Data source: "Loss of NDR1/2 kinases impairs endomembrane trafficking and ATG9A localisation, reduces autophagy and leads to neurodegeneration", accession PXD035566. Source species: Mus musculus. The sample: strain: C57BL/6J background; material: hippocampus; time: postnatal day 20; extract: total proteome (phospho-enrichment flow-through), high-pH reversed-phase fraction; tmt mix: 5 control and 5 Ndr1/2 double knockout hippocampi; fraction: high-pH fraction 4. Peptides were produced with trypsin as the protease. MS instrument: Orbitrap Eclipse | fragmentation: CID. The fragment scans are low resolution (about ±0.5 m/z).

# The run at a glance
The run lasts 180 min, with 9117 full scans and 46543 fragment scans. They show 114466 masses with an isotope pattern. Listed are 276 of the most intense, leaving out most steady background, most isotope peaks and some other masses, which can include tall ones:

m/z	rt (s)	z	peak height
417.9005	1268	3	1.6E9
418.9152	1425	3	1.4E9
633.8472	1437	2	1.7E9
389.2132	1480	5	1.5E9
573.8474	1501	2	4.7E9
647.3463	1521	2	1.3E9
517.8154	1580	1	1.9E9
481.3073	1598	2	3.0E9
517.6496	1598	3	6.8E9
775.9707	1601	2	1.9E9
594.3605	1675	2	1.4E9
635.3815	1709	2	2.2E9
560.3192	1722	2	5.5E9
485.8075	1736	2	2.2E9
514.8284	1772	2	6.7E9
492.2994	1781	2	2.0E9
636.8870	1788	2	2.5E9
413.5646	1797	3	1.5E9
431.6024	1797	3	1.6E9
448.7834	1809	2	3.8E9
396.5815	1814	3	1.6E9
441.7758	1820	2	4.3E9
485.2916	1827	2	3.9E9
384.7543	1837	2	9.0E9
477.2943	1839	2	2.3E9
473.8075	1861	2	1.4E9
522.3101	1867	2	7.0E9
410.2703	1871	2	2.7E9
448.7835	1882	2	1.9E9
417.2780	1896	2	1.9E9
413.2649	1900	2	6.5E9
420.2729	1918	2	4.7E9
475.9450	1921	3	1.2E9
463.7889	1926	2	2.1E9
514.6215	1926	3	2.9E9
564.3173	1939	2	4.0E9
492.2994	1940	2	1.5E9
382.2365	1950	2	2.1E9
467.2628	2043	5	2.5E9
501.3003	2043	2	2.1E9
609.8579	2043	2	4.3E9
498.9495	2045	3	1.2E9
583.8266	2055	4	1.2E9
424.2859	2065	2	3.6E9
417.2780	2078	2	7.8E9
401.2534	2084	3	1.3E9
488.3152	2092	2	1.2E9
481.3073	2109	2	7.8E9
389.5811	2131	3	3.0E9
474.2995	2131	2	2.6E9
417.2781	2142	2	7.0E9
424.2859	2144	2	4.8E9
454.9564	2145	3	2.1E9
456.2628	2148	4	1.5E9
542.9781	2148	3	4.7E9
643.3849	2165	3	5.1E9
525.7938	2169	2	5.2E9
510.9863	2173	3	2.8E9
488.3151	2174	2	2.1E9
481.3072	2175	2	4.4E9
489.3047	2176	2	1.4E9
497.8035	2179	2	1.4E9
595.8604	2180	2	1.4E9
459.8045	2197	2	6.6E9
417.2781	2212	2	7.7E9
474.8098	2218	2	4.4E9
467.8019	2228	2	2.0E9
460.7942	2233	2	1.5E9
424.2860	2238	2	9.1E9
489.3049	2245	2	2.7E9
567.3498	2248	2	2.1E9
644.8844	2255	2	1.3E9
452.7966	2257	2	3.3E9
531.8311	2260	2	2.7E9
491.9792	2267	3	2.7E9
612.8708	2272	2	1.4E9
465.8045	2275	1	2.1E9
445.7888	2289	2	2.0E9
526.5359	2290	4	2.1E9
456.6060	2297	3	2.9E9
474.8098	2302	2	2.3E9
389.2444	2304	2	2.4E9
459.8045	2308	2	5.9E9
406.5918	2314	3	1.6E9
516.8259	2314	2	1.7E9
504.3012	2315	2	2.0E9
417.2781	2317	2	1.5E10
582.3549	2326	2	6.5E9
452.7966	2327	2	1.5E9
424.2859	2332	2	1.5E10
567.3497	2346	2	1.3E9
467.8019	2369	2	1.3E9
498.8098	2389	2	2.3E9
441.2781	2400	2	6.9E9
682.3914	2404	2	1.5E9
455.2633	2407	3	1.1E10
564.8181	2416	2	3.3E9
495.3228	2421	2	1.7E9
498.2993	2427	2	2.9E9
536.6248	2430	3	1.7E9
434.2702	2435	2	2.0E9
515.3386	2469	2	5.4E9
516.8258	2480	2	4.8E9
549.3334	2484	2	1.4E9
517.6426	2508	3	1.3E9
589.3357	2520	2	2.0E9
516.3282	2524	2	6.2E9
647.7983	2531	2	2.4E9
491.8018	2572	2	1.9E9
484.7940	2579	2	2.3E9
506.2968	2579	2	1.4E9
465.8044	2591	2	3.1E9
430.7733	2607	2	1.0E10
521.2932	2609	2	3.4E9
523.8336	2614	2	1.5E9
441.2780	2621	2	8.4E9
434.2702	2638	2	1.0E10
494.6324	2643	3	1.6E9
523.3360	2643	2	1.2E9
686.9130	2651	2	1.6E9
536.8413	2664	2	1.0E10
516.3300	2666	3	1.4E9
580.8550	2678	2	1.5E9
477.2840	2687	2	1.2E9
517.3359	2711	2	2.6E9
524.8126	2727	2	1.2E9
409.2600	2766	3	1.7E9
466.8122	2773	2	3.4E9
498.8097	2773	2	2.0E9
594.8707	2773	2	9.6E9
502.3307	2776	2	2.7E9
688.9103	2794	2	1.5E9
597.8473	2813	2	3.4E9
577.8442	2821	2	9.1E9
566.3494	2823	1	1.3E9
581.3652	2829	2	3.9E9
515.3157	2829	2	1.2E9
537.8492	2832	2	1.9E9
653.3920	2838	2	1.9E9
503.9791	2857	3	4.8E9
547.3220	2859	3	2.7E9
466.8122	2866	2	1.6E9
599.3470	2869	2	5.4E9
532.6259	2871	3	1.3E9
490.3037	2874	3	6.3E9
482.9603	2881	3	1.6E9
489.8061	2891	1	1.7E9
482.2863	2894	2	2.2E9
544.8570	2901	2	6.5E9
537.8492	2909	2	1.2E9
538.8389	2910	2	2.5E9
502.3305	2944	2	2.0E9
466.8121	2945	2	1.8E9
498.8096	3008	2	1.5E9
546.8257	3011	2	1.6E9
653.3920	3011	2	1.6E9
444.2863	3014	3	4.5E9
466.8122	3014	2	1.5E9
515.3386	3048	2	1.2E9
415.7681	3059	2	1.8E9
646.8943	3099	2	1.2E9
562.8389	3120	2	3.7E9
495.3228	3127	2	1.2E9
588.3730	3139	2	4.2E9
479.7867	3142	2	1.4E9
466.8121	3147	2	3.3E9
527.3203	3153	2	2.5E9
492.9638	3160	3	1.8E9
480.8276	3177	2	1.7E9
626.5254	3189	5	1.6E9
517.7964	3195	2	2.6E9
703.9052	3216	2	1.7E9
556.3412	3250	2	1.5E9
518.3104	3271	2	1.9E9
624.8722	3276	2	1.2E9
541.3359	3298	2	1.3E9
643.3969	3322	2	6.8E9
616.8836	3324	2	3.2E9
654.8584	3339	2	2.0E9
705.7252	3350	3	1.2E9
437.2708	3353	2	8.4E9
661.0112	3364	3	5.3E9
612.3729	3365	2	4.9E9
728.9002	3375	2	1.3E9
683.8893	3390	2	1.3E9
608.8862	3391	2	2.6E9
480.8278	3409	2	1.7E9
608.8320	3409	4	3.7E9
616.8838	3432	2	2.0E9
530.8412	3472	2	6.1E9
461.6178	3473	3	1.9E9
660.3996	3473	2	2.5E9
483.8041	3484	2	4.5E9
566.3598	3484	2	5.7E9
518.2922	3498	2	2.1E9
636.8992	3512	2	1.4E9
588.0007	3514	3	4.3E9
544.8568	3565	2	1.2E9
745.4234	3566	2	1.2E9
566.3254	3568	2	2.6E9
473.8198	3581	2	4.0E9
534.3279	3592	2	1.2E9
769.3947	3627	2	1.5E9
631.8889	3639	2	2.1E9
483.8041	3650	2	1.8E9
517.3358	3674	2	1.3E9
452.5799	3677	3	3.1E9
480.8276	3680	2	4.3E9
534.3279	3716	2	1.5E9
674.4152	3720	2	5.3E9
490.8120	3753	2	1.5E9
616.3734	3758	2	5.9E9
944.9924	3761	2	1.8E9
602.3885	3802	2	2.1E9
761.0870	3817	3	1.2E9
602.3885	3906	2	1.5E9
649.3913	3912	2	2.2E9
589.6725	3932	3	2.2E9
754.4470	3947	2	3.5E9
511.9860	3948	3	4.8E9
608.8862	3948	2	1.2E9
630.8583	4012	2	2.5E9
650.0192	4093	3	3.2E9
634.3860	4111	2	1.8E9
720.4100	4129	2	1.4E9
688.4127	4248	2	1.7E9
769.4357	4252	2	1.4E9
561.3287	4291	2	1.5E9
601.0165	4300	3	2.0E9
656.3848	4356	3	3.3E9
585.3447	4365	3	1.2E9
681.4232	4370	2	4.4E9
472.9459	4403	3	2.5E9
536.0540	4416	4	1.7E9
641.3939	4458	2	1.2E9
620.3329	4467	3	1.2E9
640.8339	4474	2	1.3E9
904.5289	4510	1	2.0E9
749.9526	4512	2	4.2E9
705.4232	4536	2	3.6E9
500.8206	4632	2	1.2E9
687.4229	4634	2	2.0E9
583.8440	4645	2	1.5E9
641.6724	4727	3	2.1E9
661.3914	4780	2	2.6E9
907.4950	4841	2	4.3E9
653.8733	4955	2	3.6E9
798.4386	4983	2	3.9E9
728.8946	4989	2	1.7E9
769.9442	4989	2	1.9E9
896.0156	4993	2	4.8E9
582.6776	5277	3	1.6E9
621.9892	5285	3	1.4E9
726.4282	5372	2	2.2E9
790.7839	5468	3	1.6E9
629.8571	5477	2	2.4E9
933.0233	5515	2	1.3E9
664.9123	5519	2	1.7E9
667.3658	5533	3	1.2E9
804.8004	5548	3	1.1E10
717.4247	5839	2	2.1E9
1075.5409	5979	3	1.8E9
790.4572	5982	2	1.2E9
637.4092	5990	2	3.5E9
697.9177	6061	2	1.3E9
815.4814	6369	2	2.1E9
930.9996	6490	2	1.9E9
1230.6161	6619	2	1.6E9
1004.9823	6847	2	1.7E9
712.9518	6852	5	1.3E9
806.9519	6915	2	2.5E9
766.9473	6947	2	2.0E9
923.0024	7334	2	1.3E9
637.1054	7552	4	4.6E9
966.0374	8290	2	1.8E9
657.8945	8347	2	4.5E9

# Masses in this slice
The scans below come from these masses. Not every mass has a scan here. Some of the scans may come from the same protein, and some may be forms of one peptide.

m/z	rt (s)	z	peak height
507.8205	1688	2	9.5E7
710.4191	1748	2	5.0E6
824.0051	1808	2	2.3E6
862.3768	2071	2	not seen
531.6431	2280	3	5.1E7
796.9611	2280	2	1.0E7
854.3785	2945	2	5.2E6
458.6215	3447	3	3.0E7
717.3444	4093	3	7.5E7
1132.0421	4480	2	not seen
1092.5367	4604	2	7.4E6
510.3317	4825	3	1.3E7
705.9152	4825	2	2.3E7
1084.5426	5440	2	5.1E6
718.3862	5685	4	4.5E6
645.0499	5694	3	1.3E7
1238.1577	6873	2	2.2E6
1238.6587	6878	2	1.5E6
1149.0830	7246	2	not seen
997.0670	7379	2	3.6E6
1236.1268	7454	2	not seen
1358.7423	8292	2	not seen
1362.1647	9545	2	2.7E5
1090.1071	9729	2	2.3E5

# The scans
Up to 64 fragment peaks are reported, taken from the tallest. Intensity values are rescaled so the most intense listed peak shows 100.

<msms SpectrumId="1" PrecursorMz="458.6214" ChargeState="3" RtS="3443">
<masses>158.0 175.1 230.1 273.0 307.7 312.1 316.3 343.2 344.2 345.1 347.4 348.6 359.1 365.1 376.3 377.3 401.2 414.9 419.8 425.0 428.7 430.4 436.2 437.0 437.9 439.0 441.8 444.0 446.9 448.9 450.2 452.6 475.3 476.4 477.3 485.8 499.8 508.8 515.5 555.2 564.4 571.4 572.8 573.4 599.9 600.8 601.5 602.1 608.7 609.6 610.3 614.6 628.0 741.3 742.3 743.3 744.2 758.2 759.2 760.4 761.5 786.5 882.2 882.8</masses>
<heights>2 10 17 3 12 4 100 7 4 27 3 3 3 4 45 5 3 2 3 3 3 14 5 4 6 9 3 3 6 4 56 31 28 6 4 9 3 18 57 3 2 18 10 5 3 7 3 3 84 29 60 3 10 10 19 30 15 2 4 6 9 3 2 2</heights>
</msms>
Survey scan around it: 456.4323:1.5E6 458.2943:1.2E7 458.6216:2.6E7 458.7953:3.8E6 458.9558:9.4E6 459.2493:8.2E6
Marked peaks: 376.3: y1, 475.3: y2, 316.3: y3++, 515.5: y7++, 345.1: b1, 571.4: b3, 743.3: b5, 450.2: b6++, 499.8: b7++, 786.5: y5-NH3, 610.3: b4-H2O, 452.6: precursor-H2O+++, 377.3: y1 M+1, 476.4: y2 M+1, 744.2: b5 M+1
Hits:
#1 (tmt)-DILGDRVK(tmt)	85%
#2 (tmt)-LGDLDRVK(tmt)	10%
The fragments do not clearly separate these candidates.

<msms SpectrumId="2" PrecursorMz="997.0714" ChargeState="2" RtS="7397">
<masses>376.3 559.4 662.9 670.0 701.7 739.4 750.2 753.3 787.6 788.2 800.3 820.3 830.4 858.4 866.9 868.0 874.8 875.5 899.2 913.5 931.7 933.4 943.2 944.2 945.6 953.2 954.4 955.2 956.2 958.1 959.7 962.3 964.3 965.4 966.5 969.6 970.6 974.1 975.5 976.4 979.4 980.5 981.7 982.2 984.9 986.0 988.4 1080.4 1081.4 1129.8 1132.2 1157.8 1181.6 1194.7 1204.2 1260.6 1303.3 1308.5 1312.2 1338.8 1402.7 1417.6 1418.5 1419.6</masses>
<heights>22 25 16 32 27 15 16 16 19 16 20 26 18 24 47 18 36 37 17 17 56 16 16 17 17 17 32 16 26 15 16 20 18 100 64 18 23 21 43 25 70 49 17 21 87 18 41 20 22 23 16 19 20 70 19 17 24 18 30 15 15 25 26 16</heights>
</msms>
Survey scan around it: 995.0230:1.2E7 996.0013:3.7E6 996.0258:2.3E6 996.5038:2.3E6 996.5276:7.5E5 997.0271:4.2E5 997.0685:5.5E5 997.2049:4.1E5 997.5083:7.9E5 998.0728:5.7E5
Marked peaks: 376.3: y1, 559.4: b3, 800.3: b5, 913.5: b6, 984.9: b7, 988.4: precursor-H2O++, 986.0: b7 M+1
Hits:
#1 (tmt)-EAEQILATAVYQAK(tmt)	90%

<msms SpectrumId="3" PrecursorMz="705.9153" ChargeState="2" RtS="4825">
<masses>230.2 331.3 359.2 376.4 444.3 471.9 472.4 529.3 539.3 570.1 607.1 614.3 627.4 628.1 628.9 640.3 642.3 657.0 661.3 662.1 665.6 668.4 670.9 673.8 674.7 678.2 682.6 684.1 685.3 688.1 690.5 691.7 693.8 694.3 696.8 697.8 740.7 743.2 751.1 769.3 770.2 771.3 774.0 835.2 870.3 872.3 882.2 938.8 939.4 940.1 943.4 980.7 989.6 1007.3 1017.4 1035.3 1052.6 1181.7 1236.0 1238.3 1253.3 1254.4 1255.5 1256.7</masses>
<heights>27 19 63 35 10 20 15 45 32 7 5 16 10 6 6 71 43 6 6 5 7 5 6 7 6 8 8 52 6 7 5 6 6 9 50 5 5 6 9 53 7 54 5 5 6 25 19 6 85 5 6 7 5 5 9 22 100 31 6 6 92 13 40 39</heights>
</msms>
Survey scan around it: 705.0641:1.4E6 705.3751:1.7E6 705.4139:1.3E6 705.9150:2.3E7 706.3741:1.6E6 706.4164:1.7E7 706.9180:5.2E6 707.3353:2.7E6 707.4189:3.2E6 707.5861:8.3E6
Marked peaks: 376.4: y1, 539.3: y2, 640.3: y3, 769.3: y4, 882.2: y5, 939.4: y6, 1052.6: y7, 359.2: b1, 471.9: b2, 529.3: b3, 642.3: b4, 771.3: b5, 872.3: b6, 1035.3: b7, 1017.4: b7-H2O, 331.3: a1, 444.3: a2, 614.3: a4, 696.8: precursor-H2O++, 770.2: y4 M+1
Hits:
#1 (tmt)-ELGLETYK(tmt)	50%
#2 (tmt)-ELGIETYK(tmt)	50%
The sequence fits with Ile and with Leu.

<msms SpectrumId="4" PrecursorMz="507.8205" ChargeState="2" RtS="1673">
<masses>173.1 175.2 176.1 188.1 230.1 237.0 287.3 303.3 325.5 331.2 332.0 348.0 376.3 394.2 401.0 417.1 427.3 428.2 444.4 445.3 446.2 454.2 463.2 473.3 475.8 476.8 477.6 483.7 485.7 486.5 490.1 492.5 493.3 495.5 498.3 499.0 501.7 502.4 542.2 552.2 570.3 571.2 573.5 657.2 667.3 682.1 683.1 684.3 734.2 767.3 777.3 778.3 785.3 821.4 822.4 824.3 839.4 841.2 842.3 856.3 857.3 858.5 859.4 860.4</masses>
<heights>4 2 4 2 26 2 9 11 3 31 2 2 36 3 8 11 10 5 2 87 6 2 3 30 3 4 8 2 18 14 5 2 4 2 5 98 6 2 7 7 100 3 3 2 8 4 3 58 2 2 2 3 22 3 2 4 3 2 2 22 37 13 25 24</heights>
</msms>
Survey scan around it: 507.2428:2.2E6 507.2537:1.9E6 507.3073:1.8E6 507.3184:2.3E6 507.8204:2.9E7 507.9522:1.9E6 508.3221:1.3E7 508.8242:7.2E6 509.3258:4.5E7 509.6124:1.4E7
Marked peaks: nothing assigned
Hits: no reliable match

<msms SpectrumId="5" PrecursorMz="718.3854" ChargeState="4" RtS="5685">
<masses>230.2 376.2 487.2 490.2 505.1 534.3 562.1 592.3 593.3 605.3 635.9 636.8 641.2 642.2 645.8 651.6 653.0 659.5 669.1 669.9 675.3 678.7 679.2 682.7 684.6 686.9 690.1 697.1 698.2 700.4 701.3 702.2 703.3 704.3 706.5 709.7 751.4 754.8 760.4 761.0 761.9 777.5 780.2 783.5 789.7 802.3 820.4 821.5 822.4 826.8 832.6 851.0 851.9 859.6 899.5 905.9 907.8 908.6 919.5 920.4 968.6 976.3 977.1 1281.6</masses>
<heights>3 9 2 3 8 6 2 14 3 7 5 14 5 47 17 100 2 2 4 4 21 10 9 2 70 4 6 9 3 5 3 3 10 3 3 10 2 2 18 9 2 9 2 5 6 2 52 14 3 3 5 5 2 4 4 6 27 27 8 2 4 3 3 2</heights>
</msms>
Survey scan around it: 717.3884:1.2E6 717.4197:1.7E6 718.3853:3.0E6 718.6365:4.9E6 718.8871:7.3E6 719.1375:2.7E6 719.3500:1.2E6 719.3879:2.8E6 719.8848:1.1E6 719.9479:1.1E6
Marked peaks: 376.2: y1, 505.1: y2, 592.3: y3, 820.4: y5, 919.5: y6, 777.5: b11++, 851.0: b12++, 907.8: b13++, 651.6: b14+++, 684.6: b15+++, 760.4: b17+++, 703.3: y4-H2O, 593.3: y3 M+1, 821.5: y5 M+1, 920.4: y6 M+1
Hits:
#1 (tmt)-NLERPLQAELC(cam)FNHVVESEK(tmt)	99%

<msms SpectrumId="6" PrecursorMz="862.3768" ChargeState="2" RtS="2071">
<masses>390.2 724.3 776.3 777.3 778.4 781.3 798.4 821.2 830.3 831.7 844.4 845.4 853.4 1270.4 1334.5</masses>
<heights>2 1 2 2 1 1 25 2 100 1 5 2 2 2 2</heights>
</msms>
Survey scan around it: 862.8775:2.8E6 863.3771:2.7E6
Marked peaks: 1334.5: y11, 390.2: b1, 776.3: b5, 830.3: y6-NH3, 853.4: precursor-H2O++
Hits:
#1 (tmt)-C(cam)PAM(ox)ATYC(cam)M(ox)TTR	60%

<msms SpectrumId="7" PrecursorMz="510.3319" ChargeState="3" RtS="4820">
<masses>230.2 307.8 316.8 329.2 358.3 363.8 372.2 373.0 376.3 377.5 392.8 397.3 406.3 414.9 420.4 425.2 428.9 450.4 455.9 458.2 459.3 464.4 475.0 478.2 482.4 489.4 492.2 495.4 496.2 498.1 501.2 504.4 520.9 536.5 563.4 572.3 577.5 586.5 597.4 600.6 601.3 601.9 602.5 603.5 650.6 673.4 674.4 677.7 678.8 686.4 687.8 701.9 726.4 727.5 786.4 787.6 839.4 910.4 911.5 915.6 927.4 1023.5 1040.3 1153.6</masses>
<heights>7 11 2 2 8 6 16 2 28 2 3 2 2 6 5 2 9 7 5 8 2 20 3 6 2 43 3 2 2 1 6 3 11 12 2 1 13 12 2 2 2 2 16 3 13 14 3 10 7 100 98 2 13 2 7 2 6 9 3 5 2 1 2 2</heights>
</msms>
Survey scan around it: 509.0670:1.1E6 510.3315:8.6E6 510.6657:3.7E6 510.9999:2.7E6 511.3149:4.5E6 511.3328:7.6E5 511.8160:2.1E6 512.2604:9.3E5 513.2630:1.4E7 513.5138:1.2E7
Marked peaks: 376.3: y1, 489.4: y2, 602.5: y3, 673.4: y4, 786.4: y5, 915.6: y6, 536.5: y7++, 329.2: b1, 307.8: b3++, 372.2: b4++, 428.9: b5++, 927.4: b6, 464.4: b6++, 520.9: b7++, 1153.6: b8, 577.5: b8++, 726.4: b4-NH3, 586.5: a3, 458.2: b2 or y6++, 377.5: y1 M+1, 603.5: y3 M+1, 674.4: y4 M+1, 727.5: b4-NH3 M+1, 787.6: y5 M+1
Hits:
#1 (tmt)-VEREIAILK(tmt)	99%

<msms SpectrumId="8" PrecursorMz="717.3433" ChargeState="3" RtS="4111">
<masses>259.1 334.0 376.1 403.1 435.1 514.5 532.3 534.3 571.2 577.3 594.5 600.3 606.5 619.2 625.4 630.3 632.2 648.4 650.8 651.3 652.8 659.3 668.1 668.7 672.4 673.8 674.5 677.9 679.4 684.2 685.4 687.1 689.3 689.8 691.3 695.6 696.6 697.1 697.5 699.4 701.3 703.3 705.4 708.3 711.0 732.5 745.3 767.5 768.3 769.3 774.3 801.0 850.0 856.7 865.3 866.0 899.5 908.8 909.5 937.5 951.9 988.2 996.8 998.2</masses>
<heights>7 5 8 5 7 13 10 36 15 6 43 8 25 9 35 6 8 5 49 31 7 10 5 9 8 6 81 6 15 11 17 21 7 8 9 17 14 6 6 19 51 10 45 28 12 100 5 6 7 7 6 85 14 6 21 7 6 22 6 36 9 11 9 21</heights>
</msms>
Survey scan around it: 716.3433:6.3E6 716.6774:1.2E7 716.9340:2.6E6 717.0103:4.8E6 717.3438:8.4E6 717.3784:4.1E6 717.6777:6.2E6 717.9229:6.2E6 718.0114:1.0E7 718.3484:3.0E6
Marked peaks: 376.1: y1, 532.3: y2, 435.1: y5++, 594.5: y8++, 650.8: y9++, 732.5: y10++, 801.0: y11++, 534.3: y11+++, 865.3: y12++, 908.8: y13++, 606.5: y13+++, 937.5: y14++, 625.4: y14+++, 674.5: y15+++, 334.0: b3, 687.1: b6, 850.0: b7, 403.1: b4-H2O
Hits:
#1 (ac)-SFGSEHYLC(cam)SASSYRK(tmt)	99%

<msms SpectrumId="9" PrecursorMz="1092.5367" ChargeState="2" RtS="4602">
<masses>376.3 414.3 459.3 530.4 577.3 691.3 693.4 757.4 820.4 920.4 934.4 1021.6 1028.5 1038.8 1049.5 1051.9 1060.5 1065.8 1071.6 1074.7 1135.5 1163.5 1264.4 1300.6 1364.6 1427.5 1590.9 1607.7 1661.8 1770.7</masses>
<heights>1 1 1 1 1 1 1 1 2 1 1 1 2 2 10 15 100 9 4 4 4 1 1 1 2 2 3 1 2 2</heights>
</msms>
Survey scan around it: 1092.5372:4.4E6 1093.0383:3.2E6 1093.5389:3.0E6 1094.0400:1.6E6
Marked peaks: 376.3: y1, 757.4: y4, 920.4: y5, 414.3: b2, 691.3: b4, 820.4: b5, 934.4: b6, 1049.5: b7, 1163.5: b8, 1427.5: b10, 1661.8: b12
Hits:
#1 (tmt)-LAYNENDNTYYAM(ox)K(tmt)	99%

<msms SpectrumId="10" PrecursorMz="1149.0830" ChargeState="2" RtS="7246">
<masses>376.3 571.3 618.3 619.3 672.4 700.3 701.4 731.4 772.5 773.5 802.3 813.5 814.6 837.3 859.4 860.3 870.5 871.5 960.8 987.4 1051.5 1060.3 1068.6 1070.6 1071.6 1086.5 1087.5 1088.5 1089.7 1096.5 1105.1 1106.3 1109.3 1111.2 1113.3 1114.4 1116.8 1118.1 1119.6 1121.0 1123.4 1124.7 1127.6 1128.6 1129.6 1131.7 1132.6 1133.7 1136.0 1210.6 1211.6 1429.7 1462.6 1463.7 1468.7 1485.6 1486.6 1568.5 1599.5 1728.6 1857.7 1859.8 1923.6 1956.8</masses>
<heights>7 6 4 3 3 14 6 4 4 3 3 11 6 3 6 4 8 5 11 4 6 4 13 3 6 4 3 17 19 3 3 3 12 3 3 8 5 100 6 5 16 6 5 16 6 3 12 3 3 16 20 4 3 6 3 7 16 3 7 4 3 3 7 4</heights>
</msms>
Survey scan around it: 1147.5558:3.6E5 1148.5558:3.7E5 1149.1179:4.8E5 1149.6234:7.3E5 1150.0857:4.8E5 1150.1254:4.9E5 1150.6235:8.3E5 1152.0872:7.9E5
Marked peaks: 376.3: y1, 987.4: b6, 1132.6: y8-H2O, 1119.6: a7
Hits:
#1 (tmt)-LLC(cam)EELC(cam)SLNPM(ox)TDK(tmt)	60%

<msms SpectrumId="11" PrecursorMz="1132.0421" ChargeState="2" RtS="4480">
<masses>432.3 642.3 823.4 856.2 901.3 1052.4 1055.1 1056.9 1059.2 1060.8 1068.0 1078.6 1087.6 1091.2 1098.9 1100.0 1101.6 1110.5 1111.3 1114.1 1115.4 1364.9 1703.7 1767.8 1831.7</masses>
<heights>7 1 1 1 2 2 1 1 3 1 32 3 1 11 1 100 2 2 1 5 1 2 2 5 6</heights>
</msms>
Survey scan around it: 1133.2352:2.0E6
Marked peaks: 823.4: y5, 1052.4: y7, 1831.7: y13, 432.3: b2, 642.3: b4, 901.3: b6
Hits:
#1 (tmt)-SDPLC(cam)VM(ox)YTQGM(ox)ENK(tmt)	90%

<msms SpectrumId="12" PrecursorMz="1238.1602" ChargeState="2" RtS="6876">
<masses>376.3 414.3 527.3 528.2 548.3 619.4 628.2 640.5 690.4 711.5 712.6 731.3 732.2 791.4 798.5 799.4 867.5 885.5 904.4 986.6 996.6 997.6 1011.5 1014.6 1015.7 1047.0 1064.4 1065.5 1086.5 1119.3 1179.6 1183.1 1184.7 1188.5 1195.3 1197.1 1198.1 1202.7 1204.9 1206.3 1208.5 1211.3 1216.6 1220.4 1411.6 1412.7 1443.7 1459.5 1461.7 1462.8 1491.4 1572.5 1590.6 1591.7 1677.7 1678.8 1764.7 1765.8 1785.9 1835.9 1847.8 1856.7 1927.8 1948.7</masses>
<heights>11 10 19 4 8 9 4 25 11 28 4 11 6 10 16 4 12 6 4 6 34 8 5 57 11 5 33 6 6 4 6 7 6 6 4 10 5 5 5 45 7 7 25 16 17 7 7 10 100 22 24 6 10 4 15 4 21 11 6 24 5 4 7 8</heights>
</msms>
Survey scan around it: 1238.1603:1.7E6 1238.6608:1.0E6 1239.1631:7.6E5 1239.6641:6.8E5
Marked peaks: 376.3: y1, 548.3: y3, 619.4: y4, 690.4: y5, 791.4: y6, 904.4: y7, 1064.4: y8, 1179.6: y9, 1461.7: y12, 731.3: y12++, 1590.6: y13, 1677.7: y14, 1764.7: y15, 1835.9: y16, 1948.7: y17, 414.3: b2, 527.3: b3, 640.5: b4, 711.5: b5, 798.5: b6, 885.5: b7, 1014.6: b8, 1411.6: b12, 1785.9: b15, 1443.7: y12-H2O, 867.5: b7-H2O, 996.6: b8-H2O, 986.6: a8, 528.2: b3 M+1, 712.6: b5 M+1, 799.4: b6 M+1, 997.6: b8-H2O M+1, 1015.7: b8 M+1, 1065.5: y8 M+1, 1412.7: b12 M+1, 1462.8: y12 M+1, 1591.7: y13 M+1, 1678.8: y14 M+1, 1765.8: y15 M+1
Hits:
#1 (tmt)-LALLASSEPQGDC(cam)LTAAGDK(tmt)	99%

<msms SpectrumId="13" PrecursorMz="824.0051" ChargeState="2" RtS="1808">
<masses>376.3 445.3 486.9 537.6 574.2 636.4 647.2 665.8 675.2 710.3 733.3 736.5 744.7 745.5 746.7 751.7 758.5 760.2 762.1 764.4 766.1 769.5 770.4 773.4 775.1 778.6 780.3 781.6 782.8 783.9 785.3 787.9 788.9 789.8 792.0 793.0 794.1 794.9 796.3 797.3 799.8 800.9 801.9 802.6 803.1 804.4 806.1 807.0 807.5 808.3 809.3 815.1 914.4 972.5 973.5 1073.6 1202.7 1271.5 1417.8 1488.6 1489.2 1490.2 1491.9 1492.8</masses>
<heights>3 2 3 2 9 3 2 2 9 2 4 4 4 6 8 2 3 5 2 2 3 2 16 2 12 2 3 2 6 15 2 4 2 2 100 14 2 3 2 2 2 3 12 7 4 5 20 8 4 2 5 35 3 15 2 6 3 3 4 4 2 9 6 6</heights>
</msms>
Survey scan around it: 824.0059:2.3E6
Marked peaks: 376.3: y1, 733.3: y2, 804.4: y3, 972.5: y5, 486.9: y5++, 1073.6: y6, 1202.7: y7, 665.8: y8++, 574.2: b3, 675.2: b4, 914.4: b7, 1271.5: b8, 815.1: precursor-H2O++, 973.5: y5 M+1
Hits:
#1 (tmt)-SQETPAAK(tmt)K(tmt)	99%

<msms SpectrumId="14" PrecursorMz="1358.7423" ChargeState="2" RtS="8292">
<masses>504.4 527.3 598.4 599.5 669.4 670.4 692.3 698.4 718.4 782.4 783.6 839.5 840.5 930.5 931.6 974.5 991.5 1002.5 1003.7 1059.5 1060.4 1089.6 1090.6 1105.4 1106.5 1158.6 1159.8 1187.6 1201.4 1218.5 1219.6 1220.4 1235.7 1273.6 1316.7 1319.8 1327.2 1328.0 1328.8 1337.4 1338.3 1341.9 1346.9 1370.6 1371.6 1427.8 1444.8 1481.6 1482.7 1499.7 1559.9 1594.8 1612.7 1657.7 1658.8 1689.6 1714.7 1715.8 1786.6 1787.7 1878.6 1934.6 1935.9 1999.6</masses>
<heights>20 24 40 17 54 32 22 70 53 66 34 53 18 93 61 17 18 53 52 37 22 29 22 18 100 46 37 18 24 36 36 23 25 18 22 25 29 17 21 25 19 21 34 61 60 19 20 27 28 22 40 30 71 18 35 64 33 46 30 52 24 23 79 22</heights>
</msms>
Marked peaks: 504.4: y2, 718.4: y4, 930.5: y6, 1059.5: y7, 1158.6: y8, 1273.6: y9, 1370.6: y10, 1714.7: y13, 1934.6: y15, 1187.6: y20++, 527.3: b3, 598.4: b4, 669.4: b5, 782.4: b6, 839.5: b7, 1002.5: b8, 1089.6: b9, 1218.5: b10, 1346.9: b11, 1657.7: b14, 1786.6: b15, 1481.6: y11-NH3, 1328.8: b11-H2O, 974.5: a8, 599.5: b4 M+1, 840.5: b7 M+1, 931.6: y6 M+1, 1060.4: y7 M+1, 1090.6: b9 M+1, 1371.6: y10 M+1, 1482.7: y11-NH3 M+1
Hits:
#1 (tmt)-LLAAALGYSEQPDVEPDTLQK(tmt)	99%

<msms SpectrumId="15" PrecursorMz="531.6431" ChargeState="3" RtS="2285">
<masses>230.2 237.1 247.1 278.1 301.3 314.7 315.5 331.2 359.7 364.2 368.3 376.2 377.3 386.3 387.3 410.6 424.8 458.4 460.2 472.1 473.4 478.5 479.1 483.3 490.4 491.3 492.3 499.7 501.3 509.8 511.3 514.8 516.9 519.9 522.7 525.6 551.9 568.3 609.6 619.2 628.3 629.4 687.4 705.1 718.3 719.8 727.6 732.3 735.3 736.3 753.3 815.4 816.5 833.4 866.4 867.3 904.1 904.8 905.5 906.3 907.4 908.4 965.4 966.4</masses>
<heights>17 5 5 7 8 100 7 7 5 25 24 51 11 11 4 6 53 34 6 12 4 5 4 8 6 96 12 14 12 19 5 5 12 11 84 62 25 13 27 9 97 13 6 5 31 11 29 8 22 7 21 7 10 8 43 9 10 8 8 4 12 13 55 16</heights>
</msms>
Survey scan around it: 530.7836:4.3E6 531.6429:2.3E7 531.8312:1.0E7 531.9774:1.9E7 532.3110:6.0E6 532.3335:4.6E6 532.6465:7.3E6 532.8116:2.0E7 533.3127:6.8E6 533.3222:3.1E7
Marked peaks: 376.2: y1, 491.3: y2, 628.3: y3, 364.2: y4++, 519.9: y7++, 568.3: y8++, 753.3: b5, 866.4: b6, 965.4: b7, 483.3: b7++, 551.9: b8++, 609.6: b9++, 368.3: b5-H2O++, 424.8: b6-H2O++, 314.7: y6+++ or y3++, 525.6: precursor-H2O+++, 492.3: y2 M+1, 629.4: y3 M+1, 867.3: b6 M+1, 966.4: b7 M+1
Hits:
#1 (tmt)-NNPPTIVHDK(tmt)	99%

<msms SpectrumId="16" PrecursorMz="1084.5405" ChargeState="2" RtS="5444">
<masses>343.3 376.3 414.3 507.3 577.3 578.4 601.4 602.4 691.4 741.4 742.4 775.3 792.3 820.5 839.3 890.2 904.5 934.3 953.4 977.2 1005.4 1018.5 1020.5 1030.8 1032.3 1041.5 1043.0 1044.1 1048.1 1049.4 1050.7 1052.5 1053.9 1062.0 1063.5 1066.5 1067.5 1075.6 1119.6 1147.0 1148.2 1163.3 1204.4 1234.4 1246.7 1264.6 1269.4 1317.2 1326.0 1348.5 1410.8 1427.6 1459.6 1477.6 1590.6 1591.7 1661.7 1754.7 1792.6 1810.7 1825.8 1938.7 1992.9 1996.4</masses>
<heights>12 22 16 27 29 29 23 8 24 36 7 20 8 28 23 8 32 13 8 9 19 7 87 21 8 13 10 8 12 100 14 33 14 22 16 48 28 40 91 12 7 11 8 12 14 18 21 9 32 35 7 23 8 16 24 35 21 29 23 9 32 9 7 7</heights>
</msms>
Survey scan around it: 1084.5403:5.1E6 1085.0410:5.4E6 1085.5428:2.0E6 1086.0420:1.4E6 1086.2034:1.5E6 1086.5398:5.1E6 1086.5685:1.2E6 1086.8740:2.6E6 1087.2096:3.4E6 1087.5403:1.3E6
Compared with scan 9, this peptide measures about 15.99 Da lighter. Recurring here: that scan's b2, b4, b5, b7, b10, b12 and y1. Moved by the same mass: that scan's y4 to 741.4, y5 to 904.5.
Marked peaks: 376.3: y1, 507.3: y2, 578.4: y3, 741.4: y4, 904.5: y5, 1005.4: y6, 1119.6: y7, 1348.5: y9, 1477.6: y10, 1591.7: y11, 1754.7: y12, 1825.8: y13, 343.3: b1, 414.3: b2, 577.3: b3, 691.4: b4, 820.5: b5, 1049.4: b7, 1264.6: b9, 1427.6: b10, 1590.6: b11, 1661.7: b12, 1459.6: y10-H2O, 1410.8: b10-NH3, 792.3: a5, 1075.6: precursor-H2O++, 742.4: y4 M+1
Hits:
#1 (tmt)-LAYNENDNTYYAMK(tmt)	99%

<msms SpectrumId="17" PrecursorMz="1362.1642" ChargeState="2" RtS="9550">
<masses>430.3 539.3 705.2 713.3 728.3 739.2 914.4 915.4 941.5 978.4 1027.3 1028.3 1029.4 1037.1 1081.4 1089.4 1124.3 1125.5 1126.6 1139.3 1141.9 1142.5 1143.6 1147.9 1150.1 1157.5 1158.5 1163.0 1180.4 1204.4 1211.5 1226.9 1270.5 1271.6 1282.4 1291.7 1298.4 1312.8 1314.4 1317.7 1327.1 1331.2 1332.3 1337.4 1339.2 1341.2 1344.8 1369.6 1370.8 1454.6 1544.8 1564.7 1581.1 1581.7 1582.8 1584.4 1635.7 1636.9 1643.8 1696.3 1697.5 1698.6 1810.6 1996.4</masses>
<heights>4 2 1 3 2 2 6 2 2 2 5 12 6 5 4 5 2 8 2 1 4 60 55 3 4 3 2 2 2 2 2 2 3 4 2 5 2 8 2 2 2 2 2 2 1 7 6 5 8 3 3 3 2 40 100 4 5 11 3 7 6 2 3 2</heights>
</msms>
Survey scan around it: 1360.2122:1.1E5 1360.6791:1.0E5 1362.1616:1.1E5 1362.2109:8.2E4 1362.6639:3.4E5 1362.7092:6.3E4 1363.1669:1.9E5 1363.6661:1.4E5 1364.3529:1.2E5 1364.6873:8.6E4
Marked peaks: 539.3: y4, 739.2: y6, 941.5: y8, 1028.3: y9, 1157.5: y10, 1270.5: y11, 1369.6: y12, 1581.7: y14, 430.3: b2, 914.4: b7, 1027.3: b8, 1142.5: b9, 1564.7: y14-NH3, 1125.5: b9-NH3, 915.4: b7 M+1, 1029.4: y9 M+1, 1126.6: b9-NH3 M+1, 1158.5: y10 M+1
Hits:
#1 (tmt)-SLPSNGELDPDVLESMASLGC(cam)FR	99%

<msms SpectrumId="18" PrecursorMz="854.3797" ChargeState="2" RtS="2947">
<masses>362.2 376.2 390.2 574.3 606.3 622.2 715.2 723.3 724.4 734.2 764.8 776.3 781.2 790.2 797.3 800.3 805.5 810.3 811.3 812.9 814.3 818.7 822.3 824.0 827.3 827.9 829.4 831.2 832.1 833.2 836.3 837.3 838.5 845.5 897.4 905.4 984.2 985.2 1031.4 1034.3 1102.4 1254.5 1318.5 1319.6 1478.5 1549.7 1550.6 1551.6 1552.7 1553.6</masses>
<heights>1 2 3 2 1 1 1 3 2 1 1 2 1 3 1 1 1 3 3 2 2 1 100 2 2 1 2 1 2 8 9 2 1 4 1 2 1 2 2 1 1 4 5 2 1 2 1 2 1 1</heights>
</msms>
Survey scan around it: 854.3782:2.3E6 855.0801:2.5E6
Marked peaks: 1318.5: y11, 390.2: b1, 814.3: y6-NH3, 845.5: precursor-H2O++, 1319.6: y11 M+1
Hits:
#1 (tmt)-C(cam)PAM(ox)ATYC(cam)MTTR	90%

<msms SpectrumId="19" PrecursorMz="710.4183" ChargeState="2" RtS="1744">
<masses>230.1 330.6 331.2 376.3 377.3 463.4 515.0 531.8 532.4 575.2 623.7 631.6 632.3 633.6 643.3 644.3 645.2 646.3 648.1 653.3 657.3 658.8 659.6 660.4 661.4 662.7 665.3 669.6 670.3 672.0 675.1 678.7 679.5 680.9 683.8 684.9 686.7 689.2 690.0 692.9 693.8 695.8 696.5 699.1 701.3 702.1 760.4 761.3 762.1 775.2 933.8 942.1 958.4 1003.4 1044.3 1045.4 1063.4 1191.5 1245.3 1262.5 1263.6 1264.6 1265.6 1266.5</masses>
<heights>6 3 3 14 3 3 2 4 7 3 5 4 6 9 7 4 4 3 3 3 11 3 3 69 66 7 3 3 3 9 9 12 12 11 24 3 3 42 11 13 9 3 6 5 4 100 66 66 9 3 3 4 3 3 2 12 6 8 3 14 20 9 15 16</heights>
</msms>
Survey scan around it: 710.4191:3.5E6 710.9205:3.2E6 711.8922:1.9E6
Marked peaks: 376.3: y1, 532.4: y2, 660.4: y3, 760.4: b6, 377.3: y1 M+1
Hits:
#1 (tmt)-GSSLADQRK(tmt)	65%

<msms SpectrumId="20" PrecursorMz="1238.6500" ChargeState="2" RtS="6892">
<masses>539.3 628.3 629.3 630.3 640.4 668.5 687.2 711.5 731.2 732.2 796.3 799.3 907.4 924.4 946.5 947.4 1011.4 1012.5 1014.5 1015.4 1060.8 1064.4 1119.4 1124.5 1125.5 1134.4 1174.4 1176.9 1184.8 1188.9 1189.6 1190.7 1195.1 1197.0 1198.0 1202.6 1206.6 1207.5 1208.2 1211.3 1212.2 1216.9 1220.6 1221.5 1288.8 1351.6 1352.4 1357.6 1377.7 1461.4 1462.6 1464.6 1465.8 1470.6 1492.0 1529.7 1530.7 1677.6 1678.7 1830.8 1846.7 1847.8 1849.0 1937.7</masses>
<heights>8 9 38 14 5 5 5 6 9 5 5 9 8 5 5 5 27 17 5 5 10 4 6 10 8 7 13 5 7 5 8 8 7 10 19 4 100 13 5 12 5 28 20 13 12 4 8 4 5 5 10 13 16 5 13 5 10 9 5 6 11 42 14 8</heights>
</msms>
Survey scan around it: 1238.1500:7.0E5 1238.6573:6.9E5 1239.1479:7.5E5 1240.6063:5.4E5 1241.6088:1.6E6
Marked peaks: 539.3: y2, 796.3: y4, 924.4: y5, 1011.4: y6, 1124.5: y7, 1529.7: y10, 1846.7: y13, 629.3: b4, 799.3: b6, 946.5: b7, 1351.6: b10, 1464.6: b11, 907.4: y5-NH3, 630.3: b4 M+1, 1012.5: y6 M+1, 1125.5: y7 M+1
Hits:
#1 (tmt)-AVNDGLFNQYISQQEYK(tmt) via the M+1 peak	90%

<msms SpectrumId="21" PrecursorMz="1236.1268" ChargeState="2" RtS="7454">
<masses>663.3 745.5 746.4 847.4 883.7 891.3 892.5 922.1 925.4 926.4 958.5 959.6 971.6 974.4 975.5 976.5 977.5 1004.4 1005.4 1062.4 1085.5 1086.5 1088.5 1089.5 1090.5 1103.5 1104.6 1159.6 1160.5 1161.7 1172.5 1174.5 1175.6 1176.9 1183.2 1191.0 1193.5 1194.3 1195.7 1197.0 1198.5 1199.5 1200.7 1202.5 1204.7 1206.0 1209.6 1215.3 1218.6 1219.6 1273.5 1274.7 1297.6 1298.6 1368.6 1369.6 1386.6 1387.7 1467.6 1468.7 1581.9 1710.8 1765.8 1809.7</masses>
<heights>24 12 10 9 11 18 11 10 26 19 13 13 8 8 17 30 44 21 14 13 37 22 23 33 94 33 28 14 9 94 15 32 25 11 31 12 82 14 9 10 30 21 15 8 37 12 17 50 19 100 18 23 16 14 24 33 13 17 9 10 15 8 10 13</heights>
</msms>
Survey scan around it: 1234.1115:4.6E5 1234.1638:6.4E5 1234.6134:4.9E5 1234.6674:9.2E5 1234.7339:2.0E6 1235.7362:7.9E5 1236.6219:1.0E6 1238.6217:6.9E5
Marked peaks: 925.4: y5, 1085.5: y6, 1198.5: y7, 1297.6: y8, 1368.6: y9, 1467.6: y10, 663.3: b4, 891.3: b6, 1004.4: b7, 1103.5: b8, 1174.5: b9, 1273.5: b10, 1386.6: b11, 976.5: a7, 892.5: b6 M+1, 926.4: y5 M+1, 1005.4: b7 M+1, 1086.5: y6 M+1, 1104.6: b8 M+1, 1175.6: b9 M+1, 1199.5: y7 M+1, 1298.6: y8 M+1, 1468.7: y10 M+1
Hits:
#1 (tmt)-GC(cam)TDVELVAVIC(cam)PYC(cam)EK(tmt)	99%

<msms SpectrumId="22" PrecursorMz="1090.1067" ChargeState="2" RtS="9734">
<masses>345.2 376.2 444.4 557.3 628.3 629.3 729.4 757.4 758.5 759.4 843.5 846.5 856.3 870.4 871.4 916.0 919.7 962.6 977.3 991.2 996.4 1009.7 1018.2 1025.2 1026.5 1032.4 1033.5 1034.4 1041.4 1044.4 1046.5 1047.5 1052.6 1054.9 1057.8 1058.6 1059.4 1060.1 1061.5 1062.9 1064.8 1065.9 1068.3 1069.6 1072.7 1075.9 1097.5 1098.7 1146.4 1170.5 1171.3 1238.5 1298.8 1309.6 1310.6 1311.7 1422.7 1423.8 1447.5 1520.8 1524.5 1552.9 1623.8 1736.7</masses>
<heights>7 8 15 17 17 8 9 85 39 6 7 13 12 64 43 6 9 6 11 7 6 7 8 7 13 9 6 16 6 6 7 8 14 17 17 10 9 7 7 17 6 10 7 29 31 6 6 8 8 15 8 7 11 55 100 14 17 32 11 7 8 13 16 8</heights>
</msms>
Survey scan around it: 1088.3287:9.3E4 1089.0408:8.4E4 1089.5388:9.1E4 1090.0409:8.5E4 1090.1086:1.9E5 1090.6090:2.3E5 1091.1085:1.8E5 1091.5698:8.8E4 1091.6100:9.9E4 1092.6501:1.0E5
Marked peaks: 376.2: y1, 856.3: y5, 1097.5: y7, 1309.6: y9, 345.2: b1, 557.3: b3, 628.3: b4, 870.4: b6, 729.4: a5, 757.4: y4 or b5, 1422.7: y10 or b11, 629.3: b4 M+1, 871.4: b6 M+1
Hits:
#1 (tmt)-DVLAEIPDQLVSYMK(tmt)	99%

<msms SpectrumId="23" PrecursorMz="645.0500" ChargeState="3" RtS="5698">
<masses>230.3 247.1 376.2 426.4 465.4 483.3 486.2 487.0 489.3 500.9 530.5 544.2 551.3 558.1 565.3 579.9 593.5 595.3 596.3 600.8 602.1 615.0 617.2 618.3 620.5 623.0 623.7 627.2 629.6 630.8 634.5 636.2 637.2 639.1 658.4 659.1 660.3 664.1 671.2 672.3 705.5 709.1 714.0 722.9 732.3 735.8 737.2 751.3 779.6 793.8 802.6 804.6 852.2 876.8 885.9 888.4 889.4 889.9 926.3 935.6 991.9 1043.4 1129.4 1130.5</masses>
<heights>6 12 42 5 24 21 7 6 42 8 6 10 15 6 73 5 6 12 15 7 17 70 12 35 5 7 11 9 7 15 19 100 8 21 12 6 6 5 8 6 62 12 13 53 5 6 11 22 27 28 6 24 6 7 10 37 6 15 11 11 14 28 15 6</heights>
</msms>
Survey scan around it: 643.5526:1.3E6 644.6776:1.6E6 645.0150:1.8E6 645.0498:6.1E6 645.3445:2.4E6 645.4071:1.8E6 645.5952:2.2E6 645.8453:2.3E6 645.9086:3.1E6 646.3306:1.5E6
Marked peaks: 376.2: y1, 489.3: y2, 618.3: y3, 705.5: y4, 804.6: y5, 623.7: y9++, 465.4: b6++, 500.9: b7++, 1129.4: b8, 565.3: b8++, 615.0: b9++, 722.9: b11++, 779.6: b12++, 714.0: b11-H2O++, 658.4: b10++ or y10-H2O++, 639.1: precursor-H2O+++, 1130.5: b8 M+1
Hits:
#1 (tmt)-TRLSLEAEVSELK(tmt)	99%

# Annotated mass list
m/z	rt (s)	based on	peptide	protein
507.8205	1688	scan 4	unassigned	-
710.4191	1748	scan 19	(tmt)-GSSLADQRK(tmt) (uncertain)	Tom1, if the peptide is right
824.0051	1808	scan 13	(tmt)-SQETPAAK(tmt)K(tmt)	Snrpa
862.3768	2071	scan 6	(tmt)-C(cam)PAM(ox)ATYC(cam)M(ox)TTR (uncertain)	Lynx1, if the peptide is right
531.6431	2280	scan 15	(tmt)-NNPPTIVHDK(tmt)	Tom1
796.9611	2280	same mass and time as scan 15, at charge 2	(tmt)-NNPPTIVHDK(tmt)	Tom1
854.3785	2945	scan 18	(tmt)-C(cam)PAM(ox)ATYC(cam)MTTR	Lynx1
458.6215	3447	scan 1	(tmt)-DILGDRVK(tmt)	Maob
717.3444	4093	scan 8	(ac)-SFGSEHYLC(cam)SASSYRK(tmt)	Ina
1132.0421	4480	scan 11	(tmt)-SDPLC(cam)VM(ox)YTQGM(ox)ENK(tmt)	Cpne5
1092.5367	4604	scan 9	(tmt)-LAYNENDNTYYAM(ox)K(tmt)	Camkk2
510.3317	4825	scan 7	(tmt)-VEREIAILK(tmt)	Brsk1 (or a close relative)
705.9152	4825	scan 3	(tmt)-ELGLETYK(tmt) (I or L uncertain)	Maob (or a close relative)
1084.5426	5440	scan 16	(tmt)-LAYNENDNTYYAMK(tmt)	Camkk2
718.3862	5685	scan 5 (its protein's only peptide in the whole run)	(tmt)-NLERPLQAELC(cam)FNHVVESEK(tmt)	Ttc39b (rests on one peptide)
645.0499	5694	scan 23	(tmt)-TRLSLEAEVSELK(tmt)	Myh14
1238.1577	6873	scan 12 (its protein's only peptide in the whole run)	(tmt)-LALLASSEPQGDC(cam)LTAAGDK(tmt)	Kcnc2 (rests on one peptide)
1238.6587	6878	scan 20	(tmt)-AVNDGLFNQYISQQEYK(tmt) via the M+1 peak	-
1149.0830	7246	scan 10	(tmt)-LLC(cam)EELC(cam)SLNPM(ox)TDK(tmt) (uncertain)	Dis3l2, if the peptide is right
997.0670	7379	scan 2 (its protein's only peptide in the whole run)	(tmt)-EAEQILATAVYQAK(tmt)	Med4 (rests on one peptide)
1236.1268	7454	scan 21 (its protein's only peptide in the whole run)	(tmt)-GC(cam)TDVELVAVIC(cam)PYC(cam)EK(tmt)	Zfand1 (rests on one peptide)
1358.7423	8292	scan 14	(tmt)-LLAAALGYSEQPDVEPDTLQK(tmt)	Dis3l2
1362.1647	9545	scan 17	(tmt)-SLPSNGELDPDVLESMASLGC(cam)FR	Brsk1
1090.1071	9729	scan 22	(tmt)-DVLAEIPDQLVSYMK(tmt)	Cpne5

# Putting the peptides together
- Scans 1 and 3: 2 peptides of Amine oxidase [flavin-containing] B (Maob, Q8BW75). These scans cover residues 74-81 and 223-230 of its 520 residues. 1 of the peptides could also come from a close relative.
- Scans 7 and 17: 2 peptides of Serine/threonine-protein kinase BRSK1 (Brsk1, Q5RJI5). These scans cover residues 78-86 and 308-330 of its 778 residues. 1 of the peptides could also come from a close relative.
- Scans 11 and 22: 2 peptides of Copine-5 (Cpne5, Q8JZW4). These scans cover residues 43-57 and 545-559 of its 593 residues.